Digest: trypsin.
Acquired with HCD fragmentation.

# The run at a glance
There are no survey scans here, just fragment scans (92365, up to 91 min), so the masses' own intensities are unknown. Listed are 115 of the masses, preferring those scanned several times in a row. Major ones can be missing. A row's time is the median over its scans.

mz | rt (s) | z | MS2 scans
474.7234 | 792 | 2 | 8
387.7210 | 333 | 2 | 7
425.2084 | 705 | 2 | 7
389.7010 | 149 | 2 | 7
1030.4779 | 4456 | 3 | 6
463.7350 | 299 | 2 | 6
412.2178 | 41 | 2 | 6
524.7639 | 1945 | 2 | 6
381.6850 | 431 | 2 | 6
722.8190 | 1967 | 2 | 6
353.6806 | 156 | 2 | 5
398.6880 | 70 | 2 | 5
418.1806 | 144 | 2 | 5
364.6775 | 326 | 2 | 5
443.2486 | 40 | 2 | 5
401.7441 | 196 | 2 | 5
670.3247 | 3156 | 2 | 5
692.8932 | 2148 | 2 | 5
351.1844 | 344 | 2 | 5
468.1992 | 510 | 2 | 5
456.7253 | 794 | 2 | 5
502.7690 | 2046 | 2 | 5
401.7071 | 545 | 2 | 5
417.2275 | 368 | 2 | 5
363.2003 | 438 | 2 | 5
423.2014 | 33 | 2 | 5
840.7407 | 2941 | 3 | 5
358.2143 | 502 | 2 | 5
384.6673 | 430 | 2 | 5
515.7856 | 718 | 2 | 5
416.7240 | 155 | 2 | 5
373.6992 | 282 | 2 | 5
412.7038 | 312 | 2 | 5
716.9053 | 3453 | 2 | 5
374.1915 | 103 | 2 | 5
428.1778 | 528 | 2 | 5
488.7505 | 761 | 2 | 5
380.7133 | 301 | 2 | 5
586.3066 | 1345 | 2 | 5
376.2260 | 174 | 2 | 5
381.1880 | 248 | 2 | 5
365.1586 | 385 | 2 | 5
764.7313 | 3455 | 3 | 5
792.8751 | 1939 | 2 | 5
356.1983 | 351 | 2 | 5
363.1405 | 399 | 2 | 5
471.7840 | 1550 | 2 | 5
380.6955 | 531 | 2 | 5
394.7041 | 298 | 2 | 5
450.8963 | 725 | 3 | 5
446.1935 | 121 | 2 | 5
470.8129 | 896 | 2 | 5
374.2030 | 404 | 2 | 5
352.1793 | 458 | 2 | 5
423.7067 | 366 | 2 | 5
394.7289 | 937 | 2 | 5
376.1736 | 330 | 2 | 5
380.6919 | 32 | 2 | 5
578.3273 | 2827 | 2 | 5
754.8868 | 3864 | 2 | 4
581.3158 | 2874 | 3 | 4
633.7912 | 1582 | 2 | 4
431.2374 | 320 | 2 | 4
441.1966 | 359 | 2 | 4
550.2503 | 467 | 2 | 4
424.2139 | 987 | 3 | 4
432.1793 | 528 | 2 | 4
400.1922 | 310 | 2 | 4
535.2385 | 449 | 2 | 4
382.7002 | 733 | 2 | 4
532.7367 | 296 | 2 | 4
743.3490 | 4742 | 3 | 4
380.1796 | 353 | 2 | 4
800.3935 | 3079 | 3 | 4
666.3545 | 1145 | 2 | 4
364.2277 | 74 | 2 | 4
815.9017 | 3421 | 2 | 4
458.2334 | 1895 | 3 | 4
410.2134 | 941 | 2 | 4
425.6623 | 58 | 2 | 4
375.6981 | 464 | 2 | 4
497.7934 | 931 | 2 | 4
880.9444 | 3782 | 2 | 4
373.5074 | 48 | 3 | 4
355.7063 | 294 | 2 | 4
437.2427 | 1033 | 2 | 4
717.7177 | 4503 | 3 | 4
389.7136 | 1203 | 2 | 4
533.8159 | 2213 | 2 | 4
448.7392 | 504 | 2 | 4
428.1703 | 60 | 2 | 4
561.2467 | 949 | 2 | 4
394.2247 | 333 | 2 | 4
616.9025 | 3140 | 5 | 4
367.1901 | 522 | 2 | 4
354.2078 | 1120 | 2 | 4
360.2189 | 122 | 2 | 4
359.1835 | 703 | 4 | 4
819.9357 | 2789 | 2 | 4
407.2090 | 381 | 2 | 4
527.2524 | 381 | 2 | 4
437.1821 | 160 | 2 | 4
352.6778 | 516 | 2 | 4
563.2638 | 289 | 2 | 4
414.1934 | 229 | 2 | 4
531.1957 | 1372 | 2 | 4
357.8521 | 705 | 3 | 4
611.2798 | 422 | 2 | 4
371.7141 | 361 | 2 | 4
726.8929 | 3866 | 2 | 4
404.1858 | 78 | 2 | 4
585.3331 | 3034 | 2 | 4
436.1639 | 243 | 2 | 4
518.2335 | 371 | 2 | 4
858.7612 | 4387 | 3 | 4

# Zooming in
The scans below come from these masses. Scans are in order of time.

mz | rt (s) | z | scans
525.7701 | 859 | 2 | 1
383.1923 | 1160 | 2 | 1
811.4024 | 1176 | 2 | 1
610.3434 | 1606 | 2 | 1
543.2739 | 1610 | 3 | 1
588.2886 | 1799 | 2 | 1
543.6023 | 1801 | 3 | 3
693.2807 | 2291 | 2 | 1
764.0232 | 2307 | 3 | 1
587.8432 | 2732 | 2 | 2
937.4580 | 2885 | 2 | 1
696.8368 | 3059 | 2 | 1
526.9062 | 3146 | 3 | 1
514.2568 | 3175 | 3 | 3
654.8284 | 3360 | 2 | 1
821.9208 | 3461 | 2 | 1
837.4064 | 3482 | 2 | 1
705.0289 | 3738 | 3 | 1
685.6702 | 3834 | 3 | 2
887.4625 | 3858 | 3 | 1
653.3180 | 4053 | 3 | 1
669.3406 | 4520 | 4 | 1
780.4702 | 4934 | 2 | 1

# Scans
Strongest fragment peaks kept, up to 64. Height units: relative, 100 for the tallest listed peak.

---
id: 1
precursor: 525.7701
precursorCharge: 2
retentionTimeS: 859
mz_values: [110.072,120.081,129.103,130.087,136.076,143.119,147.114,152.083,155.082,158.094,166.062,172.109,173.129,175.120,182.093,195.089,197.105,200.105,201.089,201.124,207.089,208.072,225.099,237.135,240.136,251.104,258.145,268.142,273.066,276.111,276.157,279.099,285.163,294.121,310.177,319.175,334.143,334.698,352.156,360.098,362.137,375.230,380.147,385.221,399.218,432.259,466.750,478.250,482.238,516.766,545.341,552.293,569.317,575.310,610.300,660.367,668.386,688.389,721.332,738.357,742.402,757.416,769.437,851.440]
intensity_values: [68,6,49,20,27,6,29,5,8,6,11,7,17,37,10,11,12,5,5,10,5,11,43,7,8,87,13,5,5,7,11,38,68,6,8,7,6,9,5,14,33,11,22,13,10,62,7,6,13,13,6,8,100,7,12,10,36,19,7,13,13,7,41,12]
Peptide candidates:
1. QALQQYGSR: very likely
Explained peaks:
Y immonium	136.076
y1-NH3	158.094
a2	172.109
y1	175.120
b2-H2O	182.093
b2	200.105
y3	319.175
y4	482.238
parent-H2O^2	516.766
y5	610.300
y6-NH3	721.332
y6	738.357
y7	851.440

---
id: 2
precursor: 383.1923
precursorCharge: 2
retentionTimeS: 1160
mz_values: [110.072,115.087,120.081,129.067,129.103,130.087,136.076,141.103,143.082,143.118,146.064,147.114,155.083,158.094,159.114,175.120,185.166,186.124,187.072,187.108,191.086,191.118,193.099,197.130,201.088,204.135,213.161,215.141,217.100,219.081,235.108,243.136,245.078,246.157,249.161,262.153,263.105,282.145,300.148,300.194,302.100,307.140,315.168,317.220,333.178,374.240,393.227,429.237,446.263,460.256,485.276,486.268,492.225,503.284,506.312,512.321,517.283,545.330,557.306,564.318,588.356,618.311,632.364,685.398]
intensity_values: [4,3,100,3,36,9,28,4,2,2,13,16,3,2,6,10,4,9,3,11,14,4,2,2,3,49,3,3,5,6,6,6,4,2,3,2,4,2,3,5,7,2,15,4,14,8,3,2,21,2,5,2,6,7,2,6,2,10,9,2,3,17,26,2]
Peptide candidates:
1. FDEGLGK: near certain
Explained peaks:
F immonium	120.081
y1-H2O	129.103
y1-NH3	130.087
y1	147.114
y2-H2O	186.124
internal EG	187.072
y2-NH3	187.108
y2	204.135
a2	235.108
internal DE	245.078
b2	263.105
y3-NH3	300.194
internal DEG	302.100
y3	317.220
y4	374.240
y5-H2O	485.276
y5	503.284
y6	618.311

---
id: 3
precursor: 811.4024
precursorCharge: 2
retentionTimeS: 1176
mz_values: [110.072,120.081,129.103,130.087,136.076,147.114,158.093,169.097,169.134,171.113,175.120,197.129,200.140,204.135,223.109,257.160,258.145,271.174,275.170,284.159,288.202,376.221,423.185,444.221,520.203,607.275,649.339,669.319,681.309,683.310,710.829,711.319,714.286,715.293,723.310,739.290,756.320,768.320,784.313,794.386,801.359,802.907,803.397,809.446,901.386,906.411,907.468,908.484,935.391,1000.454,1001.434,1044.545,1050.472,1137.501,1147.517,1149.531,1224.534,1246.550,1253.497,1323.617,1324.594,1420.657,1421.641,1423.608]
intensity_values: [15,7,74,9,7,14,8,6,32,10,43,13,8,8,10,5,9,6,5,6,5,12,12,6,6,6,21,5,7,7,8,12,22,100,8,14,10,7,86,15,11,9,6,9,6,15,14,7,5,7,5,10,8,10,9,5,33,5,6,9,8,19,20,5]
Peptide candidates:
1. SYQQAHGEVFVTQK: very likely
Explained peaks:
H immonium	110.072
F immonium	120.081
y1-H2O	129.103
y1-NH3	130.087
Y immonium	136.076
y1	147.114
a2	223.109
y2-H2O	257.160
y2-NH3	258.145
y2	275.170
y3	376.221
b8	901.386
b9	1000.454
y9	1044.545
b10	1147.517

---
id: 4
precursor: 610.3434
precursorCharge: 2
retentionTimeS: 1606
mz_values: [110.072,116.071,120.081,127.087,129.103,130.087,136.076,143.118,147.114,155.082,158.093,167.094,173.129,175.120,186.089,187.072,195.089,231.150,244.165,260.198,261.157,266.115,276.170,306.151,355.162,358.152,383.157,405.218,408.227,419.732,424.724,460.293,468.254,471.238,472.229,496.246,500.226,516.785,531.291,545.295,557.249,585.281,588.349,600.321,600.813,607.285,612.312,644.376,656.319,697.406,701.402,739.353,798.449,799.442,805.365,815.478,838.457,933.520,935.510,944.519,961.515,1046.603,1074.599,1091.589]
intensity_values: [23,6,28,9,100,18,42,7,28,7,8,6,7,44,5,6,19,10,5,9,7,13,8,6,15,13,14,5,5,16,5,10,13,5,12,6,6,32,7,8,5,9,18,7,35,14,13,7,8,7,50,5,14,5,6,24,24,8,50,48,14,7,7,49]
Peptide candidates:
1. KFENLQALTR: near certain
Explained peaks:
F immonium	120.081
y1-NH3	158.093
y1	175.120
b2	276.170
b3	405.218
y4	460.293
y5	588.349
y7-NH3	798.449
y7	815.478
b8	944.519
y9	1091.589

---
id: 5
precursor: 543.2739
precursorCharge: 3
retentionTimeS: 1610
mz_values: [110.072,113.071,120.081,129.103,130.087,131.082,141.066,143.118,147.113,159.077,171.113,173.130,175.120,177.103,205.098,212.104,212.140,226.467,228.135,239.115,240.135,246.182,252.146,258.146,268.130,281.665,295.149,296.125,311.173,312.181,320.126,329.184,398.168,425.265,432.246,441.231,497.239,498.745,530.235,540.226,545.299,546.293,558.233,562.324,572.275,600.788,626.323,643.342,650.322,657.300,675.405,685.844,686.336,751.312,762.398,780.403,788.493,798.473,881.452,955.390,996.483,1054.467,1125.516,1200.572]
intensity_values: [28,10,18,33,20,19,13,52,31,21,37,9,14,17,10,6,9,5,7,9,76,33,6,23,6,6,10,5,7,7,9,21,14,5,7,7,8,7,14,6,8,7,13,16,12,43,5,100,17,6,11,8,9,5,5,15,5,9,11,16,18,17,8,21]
Peptide candidates:
1. GTVAVGFDTHPNGEVK: near certain
Explained peaks:
H immonium	110.072
F immonium	120.081
y1-H2O	129.103
y1-NH3	130.087
a2	131.082
b2-H2O	141.066
internal VA-CO	143.118
y1	147.113
b2	159.077
internal VA	171.113
internal GF-CO	177.103
internal GF	205.098
internal PN	212.104
internal AVG	228.135
internal TH	239.115
b3-H2O	240.135
y2	246.182
b3	258.146
b4-H2O	311.173
internal GFD	320.126
b4	329.184
internal PNGE	398.168
y4	432.246
y8^2	441.231
internal PNGEV	497.239
y9^2	498.745
y5	546.293
y10^2	572.275
y11^2	600.788
y6-NH3	626.323
y6	643.342
y12^2	650.322
y13^2	685.844
y7-H2O	762.398
y7	780.403
y8	881.452
y9	996.483
y11	1200.572

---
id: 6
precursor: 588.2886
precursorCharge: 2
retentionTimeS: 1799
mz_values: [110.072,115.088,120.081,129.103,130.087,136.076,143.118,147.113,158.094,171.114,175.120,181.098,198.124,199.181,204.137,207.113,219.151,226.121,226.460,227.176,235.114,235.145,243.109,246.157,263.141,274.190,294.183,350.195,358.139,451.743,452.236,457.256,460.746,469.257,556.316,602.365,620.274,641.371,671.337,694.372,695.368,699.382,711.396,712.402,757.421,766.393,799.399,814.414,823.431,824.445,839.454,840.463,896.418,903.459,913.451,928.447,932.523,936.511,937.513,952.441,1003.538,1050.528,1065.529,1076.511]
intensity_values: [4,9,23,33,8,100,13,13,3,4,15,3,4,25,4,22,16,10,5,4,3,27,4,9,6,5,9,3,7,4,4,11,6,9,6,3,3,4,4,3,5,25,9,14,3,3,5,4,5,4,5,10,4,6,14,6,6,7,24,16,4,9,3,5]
Peptide candidates:
1. VYNQDVYFK: near certain
Explained peaks:
F immonium	120.081
y1-H2O	129.103
y1-NH3	130.087
Y immonium	136.076
y1	147.113
a2	235.145
b2	263.141
y2	294.183
internal NQD	358.139
y4	556.316
b5	620.274
y5	671.337
y6	799.399
y7-NH3	896.418
y7	913.451
y8	1076.511

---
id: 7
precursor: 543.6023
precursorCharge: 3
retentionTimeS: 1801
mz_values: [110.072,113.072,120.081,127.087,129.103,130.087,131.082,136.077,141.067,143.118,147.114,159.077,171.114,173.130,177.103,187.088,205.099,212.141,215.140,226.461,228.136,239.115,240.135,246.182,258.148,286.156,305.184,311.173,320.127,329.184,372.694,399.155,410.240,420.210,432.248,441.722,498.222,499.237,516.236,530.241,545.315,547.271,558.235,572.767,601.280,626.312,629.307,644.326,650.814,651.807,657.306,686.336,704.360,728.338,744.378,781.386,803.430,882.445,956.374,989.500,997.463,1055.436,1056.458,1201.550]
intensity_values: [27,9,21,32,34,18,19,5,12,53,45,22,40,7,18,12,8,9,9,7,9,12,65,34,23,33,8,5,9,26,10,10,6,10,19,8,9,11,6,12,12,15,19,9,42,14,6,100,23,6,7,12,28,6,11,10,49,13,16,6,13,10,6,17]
Compared with scan 5, the neutral mass is about 0.99 Da heavier. The peaks in common include that scan's b2, b3, b4, y1, y2 and y4. Moved by the same mass, divided by the ion's charge: scan 5's y5 to 547.271, y6 to 644.326, y7 to 781.386, y8 to 882.445, y8^2 to 441.722.
Peptide candidates:
1. GTVAVGFDTHPN(+0.98)GEVK: near certain
Explained peaks:
H immonium	110.072
F immonium	120.081
y1-H2O	129.103
y1-NH3	130.087
a2	131.082
b2-H2O	141.067
internal VA-CO	143.118
y1	147.114
b2	159.077
internal VA	171.114
internal GF-CO	177.103
internal GF	205.099
internal AVG	228.136
internal TH	239.115
b3-H2O	240.135
y2	246.182
b3	258.148
b4-H2O	311.173
internal GFD	320.127
b4	329.184
internal PN(+0.98)GE	399.155
b5-H2O	410.240
y4	432.248
y8^2	441.722
internal PN(+0.98)GEV	498.222
y9^2	499.237
y5-NH3	530.241
y5	547.271
y10^2	572.767
y11^2	601.280
y6-H2O	626.312
y6	644.326
y12^2	650.814
y13^2	686.336
y7	781.386
y8	882.445
y9	997.463
y11	1201.550

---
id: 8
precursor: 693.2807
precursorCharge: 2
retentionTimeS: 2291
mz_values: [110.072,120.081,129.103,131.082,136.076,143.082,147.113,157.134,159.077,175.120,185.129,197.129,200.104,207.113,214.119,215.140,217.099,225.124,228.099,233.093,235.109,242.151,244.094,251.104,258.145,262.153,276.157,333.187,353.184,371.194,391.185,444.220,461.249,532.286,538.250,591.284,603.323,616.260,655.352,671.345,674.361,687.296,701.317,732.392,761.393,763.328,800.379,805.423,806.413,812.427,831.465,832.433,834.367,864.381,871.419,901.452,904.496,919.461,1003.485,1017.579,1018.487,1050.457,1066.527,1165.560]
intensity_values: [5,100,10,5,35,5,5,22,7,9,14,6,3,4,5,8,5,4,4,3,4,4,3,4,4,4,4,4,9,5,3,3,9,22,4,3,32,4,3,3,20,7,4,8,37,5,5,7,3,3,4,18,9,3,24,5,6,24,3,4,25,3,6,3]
Peptide candidates:
1. YDDGAYYFDEK: near certain
Explained peaks:
F immonium	120.081
y1-H2O	129.103
Y immonium	136.076
y1	147.113
internal DGA	244.094
a2	251.104
y2-H2O	258.145
y2	276.157
y3	391.185
y4	538.250
y5	701.317
y6	864.381

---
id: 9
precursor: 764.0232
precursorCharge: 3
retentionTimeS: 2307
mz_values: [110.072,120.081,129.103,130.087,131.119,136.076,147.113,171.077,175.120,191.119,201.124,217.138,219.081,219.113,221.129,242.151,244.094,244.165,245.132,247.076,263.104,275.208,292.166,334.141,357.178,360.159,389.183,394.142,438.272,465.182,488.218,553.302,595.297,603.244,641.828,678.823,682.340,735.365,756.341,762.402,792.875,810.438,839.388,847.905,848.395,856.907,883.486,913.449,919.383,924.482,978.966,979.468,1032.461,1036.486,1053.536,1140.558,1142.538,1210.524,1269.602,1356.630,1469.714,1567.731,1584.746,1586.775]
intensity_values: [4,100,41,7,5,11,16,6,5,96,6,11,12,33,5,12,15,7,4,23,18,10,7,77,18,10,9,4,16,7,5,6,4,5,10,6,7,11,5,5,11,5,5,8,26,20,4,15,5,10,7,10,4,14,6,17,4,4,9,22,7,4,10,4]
Peptide candidates:
1. AFDMIQDLSESENKEDYKK: near certain
Explained peaks:
F immonium	120.081
y1-H2O	129.103
y1-NH3	130.087
Y immonium	136.076
y1	147.113
a2	191.119
internal LS	201.124
internal MI-CO	217.138
internal DM-CO	219.081
b2	219.113
internal IQ	242.151
internal QD	244.094
internal MI	245.132
internal DM	247.076
internal FD	263.104
y2	275.208
internal YK	292.166
b3	334.141
internal IQD	357.178
internal DMI	360.159
internal FDM	394.142
y3	438.272
b4	465.182
internal DMIQ	488.218
y4	553.302
y11^2	678.823
y5	682.340
y12^2	735.365
y13^2	792.875
y6	810.438
y14-H2O^2	847.905
y14-NH3^2	848.395
y14^2	856.907
y15^2	913.449
y7	924.482
y16^2	978.966
y16^2 13C	979.468
y17^2	1036.486
y8	1053.536
y9	1140.558
y10	1269.602
y11	1356.630
y12	1469.714
y13-NH3	1567.731
y13	1584.746

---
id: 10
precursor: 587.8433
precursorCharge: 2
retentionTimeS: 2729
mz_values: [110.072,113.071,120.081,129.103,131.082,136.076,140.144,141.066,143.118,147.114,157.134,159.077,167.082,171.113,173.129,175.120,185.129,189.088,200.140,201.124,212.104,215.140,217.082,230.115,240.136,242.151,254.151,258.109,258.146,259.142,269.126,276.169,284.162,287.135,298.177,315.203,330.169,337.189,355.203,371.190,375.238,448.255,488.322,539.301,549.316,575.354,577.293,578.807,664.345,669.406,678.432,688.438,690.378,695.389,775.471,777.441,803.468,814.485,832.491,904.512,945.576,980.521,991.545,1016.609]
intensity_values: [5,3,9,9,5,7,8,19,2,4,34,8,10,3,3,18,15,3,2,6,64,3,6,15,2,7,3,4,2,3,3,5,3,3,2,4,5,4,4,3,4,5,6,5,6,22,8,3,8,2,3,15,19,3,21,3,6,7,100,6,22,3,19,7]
Peptide candidates:
1. GTALGSLSLVTR: near certain
Explained peaks:
a2	131.082
b2-H2O	141.066
internal LG-CO	143.118
internal AL-CO	157.134
b2	159.077
internal LG	171.113
internal SL-CO	173.129
y1	175.120
internal AL	185.129
internal SL	201.124
b3-H2O	212.104
b3	230.115
internal LGS-H2O	240.136
internal ALG	242.151
internal LGS	258.146
y2-NH3	259.142
y2	276.169
y3	375.238
y4	488.322
y5	575.354
y6	688.438
y7	775.471
y8-H2O	814.485
y8	832.491
y9	945.576
y10	1016.609

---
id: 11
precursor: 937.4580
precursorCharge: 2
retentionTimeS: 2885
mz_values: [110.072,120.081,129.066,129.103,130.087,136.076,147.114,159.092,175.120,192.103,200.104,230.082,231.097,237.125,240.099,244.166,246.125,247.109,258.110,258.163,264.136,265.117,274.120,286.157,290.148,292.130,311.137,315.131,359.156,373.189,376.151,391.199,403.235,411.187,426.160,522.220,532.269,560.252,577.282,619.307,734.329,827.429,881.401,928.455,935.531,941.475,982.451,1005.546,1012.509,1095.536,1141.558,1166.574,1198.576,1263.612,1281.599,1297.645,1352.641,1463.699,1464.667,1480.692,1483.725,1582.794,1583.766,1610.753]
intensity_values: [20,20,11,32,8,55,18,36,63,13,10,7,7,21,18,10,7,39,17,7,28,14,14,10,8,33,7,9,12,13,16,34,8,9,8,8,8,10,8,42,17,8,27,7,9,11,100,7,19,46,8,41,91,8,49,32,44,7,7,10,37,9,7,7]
Peptide candidates:
1. QYVWVGEANSSTYTIR: near certain
Explained peaks:
Y immonium	136.076
W immonium	159.092
y1	175.120
internal GEA-H2O	240.099
internal GEA	258.110
a2	264.136
b2-H2O	274.120
b2	292.130
internal EAN	315.131
b3-H2O	373.189
b3	391.199
b4-NH3	560.252
b4	577.282
y7	827.429
parent-H2O^2	928.455
y8	941.475
y9	1012.509
y10	1141.558
y11	1198.576
y12	1297.645
y13	1483.725
y14	1582.794
Likely co-fragmented peptide: YTEQADAITFDSEIDR/2 at m/z 937.43, with y2 290.148, y3 403.235, b4 522.220, y5 619.307, y7 881.401, y8 982.451, y9 1095.536, y10 1166.574, y11 1281.599, y12 1352.641, y13 1480.692

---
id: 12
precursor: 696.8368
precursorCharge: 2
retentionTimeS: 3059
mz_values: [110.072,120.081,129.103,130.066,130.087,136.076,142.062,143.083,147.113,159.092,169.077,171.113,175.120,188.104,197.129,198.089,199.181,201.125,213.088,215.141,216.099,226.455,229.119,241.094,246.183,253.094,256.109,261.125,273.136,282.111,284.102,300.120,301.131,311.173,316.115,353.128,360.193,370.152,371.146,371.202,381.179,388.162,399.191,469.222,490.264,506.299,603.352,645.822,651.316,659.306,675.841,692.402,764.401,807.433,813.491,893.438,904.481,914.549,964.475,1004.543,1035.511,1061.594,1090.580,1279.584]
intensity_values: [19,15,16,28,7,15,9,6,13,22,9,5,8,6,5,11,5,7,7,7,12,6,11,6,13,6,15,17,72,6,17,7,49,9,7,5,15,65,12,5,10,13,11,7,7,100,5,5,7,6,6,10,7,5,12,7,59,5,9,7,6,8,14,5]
Peptide candidates:
1. IDEAAELFEEAR: very likely
Explained peaks:
F immonium	120.081
y1	175.120
a2	201.125
b2	229.119
y5	651.316
y6	764.401
y7	893.438
y8	964.475
y9	1035.511
y11	1279.584

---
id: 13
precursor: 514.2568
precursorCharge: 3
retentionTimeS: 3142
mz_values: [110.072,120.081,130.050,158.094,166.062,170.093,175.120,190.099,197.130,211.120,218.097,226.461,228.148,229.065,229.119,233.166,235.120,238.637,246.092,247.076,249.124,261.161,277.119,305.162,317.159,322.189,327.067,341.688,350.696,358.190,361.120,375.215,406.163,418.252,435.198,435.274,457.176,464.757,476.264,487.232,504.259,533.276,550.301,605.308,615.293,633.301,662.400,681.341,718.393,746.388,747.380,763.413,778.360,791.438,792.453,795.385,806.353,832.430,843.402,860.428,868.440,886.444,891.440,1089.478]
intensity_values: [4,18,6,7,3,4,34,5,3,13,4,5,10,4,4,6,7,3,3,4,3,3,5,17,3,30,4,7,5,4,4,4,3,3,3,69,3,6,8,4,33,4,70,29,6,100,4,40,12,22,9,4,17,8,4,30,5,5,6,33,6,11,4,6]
Peptide candidates:
1. ARFEELNMDLFR: near certain
Explained peaks:
F immonium	120.081
y1-NH3	158.094
y1	175.120
b2-NH3	211.120
internal NM-CO	218.097
b2	228.148
internal DL	229.119
internal LF-CO	233.166
internal NM	246.092
internal MD	247.076
internal FE-CO	249.124
internal LF	261.161
internal FE	277.119
y2-NH3	305.162
y2	322.189
b3-NH3	358.190
internal NMD	361.120
b3	375.215
internal FEE	406.163
y3	435.274
a4	476.264
b4-NH3	487.232
b4	504.259
y4-NH3	533.276
y4	550.301
a5	605.308
b5-H2O	615.293
b5	633.301
y5	681.341
a6	718.393
b6	746.388
y6-NH3	778.360
y6	795.385
a7	832.430
b7-NH3	843.402
b7	860.428
y7-NH3	891.440
b9-NH3	1089.478

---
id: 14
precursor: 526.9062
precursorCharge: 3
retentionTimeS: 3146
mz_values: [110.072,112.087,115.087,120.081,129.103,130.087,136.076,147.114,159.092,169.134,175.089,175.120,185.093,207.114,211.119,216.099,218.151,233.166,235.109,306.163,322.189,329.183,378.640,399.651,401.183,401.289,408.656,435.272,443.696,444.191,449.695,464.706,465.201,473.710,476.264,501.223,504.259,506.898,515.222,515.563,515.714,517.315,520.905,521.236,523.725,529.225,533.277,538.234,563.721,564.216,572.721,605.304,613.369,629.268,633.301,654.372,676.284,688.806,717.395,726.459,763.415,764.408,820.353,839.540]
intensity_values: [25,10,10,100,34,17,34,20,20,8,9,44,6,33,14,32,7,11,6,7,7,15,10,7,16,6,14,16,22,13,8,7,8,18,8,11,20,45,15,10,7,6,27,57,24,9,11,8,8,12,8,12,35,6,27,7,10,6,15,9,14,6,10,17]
Peptide candidates: unassigned

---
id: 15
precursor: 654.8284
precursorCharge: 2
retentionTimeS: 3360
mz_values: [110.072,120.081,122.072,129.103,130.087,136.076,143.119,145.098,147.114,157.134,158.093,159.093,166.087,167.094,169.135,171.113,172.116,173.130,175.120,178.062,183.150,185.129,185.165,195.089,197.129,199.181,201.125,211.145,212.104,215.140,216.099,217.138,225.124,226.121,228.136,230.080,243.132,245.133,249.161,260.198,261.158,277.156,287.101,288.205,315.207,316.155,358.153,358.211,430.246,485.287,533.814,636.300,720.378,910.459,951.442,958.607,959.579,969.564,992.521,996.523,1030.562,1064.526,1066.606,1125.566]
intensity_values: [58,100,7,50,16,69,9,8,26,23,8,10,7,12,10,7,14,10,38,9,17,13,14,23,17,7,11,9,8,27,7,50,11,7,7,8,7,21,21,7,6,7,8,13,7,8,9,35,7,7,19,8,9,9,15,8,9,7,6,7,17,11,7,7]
Peptide candidates:
1. MLLSDLYDPNK: near certain
Explained peaks:
y1-H2O	129.103
y1-NH3	130.087
Y immonium	136.076
y1	147.114
a2	217.138
b2	245.133
y2	261.158
b3	358.211
y5	636.300
b8	951.442
y9	1064.526

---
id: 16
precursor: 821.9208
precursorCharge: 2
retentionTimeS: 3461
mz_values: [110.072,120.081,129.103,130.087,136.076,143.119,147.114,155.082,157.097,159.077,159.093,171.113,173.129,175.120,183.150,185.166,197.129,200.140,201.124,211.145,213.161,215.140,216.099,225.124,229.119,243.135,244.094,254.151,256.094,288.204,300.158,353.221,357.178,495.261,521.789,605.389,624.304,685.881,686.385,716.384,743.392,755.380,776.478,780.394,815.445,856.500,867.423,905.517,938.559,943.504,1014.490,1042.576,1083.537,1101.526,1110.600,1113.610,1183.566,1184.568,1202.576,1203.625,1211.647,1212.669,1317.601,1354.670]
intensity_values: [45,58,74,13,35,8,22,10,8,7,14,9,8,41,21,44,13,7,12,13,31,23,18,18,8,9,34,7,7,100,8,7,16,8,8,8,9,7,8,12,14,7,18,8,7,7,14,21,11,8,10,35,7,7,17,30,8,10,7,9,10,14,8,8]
Peptide candidates:
1. VIIDTSFSGVEFNSK: near certain
Explained peaks:
F immonium	120.081
y1-H2O	129.103
y1-NH3	130.087
y1	147.114
a2	185.166
b2	213.161
y4	495.261
y5	624.304
y7	780.394
y8	867.423
y9	1014.490
y10	1101.526
y11-H2O	1184.568
y11	1202.576
y12	1317.601

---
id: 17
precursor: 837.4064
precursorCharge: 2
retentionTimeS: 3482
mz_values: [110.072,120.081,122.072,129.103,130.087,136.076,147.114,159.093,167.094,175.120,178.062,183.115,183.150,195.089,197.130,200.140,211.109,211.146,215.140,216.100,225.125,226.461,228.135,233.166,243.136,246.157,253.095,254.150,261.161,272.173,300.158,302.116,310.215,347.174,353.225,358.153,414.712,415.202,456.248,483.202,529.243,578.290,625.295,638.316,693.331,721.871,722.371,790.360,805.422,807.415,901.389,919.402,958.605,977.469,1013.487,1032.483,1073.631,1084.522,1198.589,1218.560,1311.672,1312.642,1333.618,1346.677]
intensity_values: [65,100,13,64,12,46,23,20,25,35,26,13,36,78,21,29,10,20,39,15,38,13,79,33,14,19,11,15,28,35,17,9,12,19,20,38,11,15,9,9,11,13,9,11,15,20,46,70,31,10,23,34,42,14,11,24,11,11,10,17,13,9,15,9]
Peptide candidates:
1. LNLDWIEPDQSSEK: very likely
Explained peaks:
y1-H2O	129.103
y1-NH3	130.087
y1	147.114
W immonium	159.093
a2	200.140
b2-NH3	211.109
b2	228.135
internal LDW	415.202
b4	456.248
internal NLDW	529.243
b5-NH3	625.295
y7	790.360
y8-H2O	901.389
y8	919.402
y9	1032.483
y10	1218.560

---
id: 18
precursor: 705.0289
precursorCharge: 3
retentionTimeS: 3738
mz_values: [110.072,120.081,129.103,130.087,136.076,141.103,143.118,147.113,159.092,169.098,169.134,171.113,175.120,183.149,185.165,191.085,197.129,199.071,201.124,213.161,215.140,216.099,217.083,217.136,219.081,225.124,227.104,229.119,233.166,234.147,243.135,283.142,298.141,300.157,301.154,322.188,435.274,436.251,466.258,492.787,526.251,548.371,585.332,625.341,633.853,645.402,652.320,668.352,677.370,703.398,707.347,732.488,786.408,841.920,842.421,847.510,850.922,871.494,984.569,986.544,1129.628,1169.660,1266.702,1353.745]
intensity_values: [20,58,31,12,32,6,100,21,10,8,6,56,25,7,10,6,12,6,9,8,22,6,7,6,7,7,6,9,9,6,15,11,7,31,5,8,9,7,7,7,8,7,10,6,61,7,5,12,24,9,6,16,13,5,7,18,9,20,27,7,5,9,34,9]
Peptide candidates:
1. GIELESMSPGQHDALLLFR: near certain
Explained peaks:
H immonium	110.072
F immonium	120.081
a2	143.118
b2	171.113
y1	175.120
internal SM-CO	191.085
internal ES-H2O	199.071
internal IE-CO	215.140
internal ES	217.083
internal SM	219.081
internal IE-H2O	225.124
internal IE	243.135
internal PGQ	283.142
b3	300.157
y2	322.188
y3	435.274
y8^2	492.787
y10^2	585.332
y11-NH3^2	625.341
y11^2	633.853
y12^2	677.370
y6	732.488
y14^2	786.408
y15-H2O^2	841.920
y15-NH3^2	842.421
y7	847.510
y15^2	850.922
y8	984.569
y11	1266.702
y12	1353.745

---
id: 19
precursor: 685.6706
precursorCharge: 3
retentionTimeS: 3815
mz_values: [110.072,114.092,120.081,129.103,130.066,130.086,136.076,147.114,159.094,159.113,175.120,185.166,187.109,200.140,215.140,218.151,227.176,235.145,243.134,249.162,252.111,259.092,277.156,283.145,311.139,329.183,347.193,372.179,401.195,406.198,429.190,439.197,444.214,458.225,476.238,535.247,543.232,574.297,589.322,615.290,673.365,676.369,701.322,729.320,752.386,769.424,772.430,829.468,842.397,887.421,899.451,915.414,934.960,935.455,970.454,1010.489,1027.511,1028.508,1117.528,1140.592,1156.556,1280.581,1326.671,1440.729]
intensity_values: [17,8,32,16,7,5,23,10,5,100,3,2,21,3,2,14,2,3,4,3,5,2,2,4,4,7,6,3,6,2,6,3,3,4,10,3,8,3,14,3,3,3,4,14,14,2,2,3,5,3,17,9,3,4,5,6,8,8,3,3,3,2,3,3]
Peptide candidates:
1. SVSGFHNWLQFYLEEAK: near certain
Explained peaks:
H immonium	110.072
F immonium	120.081
y1-H2O	129.103
y1-NH3	130.086
Y immonium	136.076
y1	147.114
W immonium	159.094
a2	159.113
b2	187.109
y2-H2O	200.140
internal LE-CO	215.140
y2	218.151
internal LE	243.134
internal YL-CO	249.162
internal HN	252.111
internal EE	259.092
internal YL	277.156
internal FY-CO	283.145
internal FY	311.139
y3-H2O	329.183
y3	347.193
internal LEE	372.179
internal YLE	406.198
internal SGFH	429.190
internal QFY	439.197
y4-H2O	458.225
y4	476.238
y5	589.322
b6	615.290
y6	752.386
a8	887.421
y7	899.451
b8	915.414
y15^2	934.960
y15^2 13C	935.455
b9-H2O	1010.489
y8	1027.511
b9	1028.508
y9	1140.592
b10	1156.556
y10	1326.671
y11	1440.729

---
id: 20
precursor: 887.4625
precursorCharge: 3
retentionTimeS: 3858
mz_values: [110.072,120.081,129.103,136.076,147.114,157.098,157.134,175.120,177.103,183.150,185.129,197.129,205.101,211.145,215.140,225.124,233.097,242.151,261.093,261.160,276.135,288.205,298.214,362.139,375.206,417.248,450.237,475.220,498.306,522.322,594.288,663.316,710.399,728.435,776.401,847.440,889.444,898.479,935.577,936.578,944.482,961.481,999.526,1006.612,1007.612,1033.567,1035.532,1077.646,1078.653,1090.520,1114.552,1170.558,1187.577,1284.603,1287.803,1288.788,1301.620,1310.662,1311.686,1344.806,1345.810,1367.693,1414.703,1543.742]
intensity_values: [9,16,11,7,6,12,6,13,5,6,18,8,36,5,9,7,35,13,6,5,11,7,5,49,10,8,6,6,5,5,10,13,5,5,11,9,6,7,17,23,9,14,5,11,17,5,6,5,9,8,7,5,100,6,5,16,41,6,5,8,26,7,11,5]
Peptide candidates:
1. GFAMSTPSIGVISTYLHTSPQPGVGR: very likely
Explained peaks:
H immonium	110.072
F immonium	120.081
Y immonium	136.076
y1	175.120
a2	177.103
b2	205.101
b3	276.135
y7	710.399
y9	898.479
y20^2	1033.567
y10	1035.532
y12	1311.686

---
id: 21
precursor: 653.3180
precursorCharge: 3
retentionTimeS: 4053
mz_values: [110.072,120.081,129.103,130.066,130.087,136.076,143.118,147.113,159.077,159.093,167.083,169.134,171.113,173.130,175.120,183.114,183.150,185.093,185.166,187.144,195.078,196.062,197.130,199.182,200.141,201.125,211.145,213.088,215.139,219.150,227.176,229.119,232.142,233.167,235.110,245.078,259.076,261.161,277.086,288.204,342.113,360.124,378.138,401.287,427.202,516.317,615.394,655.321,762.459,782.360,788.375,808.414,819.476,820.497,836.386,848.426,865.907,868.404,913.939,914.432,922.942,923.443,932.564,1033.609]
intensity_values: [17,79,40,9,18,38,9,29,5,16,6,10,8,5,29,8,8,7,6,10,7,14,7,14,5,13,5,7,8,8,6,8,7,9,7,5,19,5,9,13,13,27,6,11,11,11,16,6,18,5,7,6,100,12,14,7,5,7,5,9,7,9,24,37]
Peptide candidates:
1. INDEVLLLSDGNLEFTK, carrying a calcium ion in place of two protons (+37.947 Da) at an undetermined site: long shot
Explained peaks:
F immonium	120.081
y1-H2O	129.103
y1-NH3	130.087
y1	147.113
a2	200.141
y7	808.414
y15^2	865.907
y16-H2O^2	913.939
y16-NH3^2	914.432
y16^2	922.942
y16^2 13C	923.443

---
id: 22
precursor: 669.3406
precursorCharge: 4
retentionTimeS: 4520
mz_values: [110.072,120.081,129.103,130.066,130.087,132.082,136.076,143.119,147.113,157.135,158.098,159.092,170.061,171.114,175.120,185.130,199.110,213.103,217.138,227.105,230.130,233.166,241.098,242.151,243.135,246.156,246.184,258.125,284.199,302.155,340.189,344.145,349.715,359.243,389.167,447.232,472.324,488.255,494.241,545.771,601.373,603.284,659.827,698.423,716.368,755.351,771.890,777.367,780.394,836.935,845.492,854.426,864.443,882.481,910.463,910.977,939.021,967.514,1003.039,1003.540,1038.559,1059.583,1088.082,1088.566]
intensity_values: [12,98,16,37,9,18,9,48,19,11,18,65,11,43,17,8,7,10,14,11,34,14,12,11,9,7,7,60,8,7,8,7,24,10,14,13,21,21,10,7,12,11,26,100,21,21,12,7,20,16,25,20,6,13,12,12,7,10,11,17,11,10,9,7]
Peptide candidates:
1. AHADVFNVFLQILDDGRVTDSQGR selected as M+1: near certain
Explained peaks:
H immonium	110.072
F immonium	120.081
y1	175.120
internal LDD	344.145
y4	447.232
y9^2	488.255
b5	494.241
y10^2	545.771
y11^2	603.284
y12^2	659.827
y13^2	716.368
b7	755.351
y14-NH3^2	771.890
y14^2	780.394
y15^2	836.935
b8	854.426
y16^2	910.463

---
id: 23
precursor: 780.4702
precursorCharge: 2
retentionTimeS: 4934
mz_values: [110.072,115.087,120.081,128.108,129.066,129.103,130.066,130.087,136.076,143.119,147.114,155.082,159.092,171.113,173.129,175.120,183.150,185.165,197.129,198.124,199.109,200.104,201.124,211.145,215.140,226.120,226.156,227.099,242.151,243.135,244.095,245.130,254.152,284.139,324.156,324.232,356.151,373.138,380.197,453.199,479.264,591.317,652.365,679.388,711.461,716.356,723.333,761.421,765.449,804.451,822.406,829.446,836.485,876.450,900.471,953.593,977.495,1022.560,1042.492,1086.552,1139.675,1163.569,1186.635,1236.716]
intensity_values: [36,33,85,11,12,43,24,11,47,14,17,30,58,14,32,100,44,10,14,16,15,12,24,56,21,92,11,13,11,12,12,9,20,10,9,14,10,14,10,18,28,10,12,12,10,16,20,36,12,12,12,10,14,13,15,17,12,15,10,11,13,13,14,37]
Peptide candidates:
1. IPLPWELLQPVVR: near certain
Explained peaks:
W immonium	159.092
y1	175.120
a2	183.150
b2	211.145
b3	324.232
y6	711.461
y8	953.593
y9	1139.675
y10	1236.716

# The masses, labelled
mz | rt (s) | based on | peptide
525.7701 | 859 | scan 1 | QALQQYGSR
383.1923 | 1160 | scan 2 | FDEGLGK
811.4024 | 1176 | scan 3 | SYQQAHGEVFVTQK
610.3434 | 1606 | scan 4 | KFENLQALTR
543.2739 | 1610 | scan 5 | GTVAVGFDTHPNGEVK
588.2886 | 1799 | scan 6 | VYNQDVYFK
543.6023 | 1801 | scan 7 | GTVAVGFDTHPN(+0.98)GEVK
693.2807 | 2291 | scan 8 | YDDGAYYFDEK
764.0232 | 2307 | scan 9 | AFDMIQDLSESENKEDYKK
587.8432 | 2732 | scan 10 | GTALGSLSLVTR
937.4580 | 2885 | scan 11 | QYVWVGEANSSTYTIR
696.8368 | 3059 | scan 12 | IDEAAELFEEAR
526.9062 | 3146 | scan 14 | unlabelled
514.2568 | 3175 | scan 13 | ARFEELNMDLFR
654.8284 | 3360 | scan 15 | MLLSDLYDPNK
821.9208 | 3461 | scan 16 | VIIDTSFSGVEFNSK
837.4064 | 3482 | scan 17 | LNLDWIEPDQSSEK
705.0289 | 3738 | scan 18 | GIELESMSPGQHDALLLFR
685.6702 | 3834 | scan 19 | SVSGFHNWLQFYLEEAK
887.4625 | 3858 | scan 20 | GFAMSTPSIGVISTYLHTSPQPGVGR
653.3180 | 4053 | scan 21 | INDEVLLLSDGNLEFTK with a calcium ion in place of two protons (+37.947 Da) (unlocalised) (only a guess)
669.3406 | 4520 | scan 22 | AHADVFNVFLQILDDGRVTDSQGR selected as M+1
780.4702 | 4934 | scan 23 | IPLPWELLQPVVR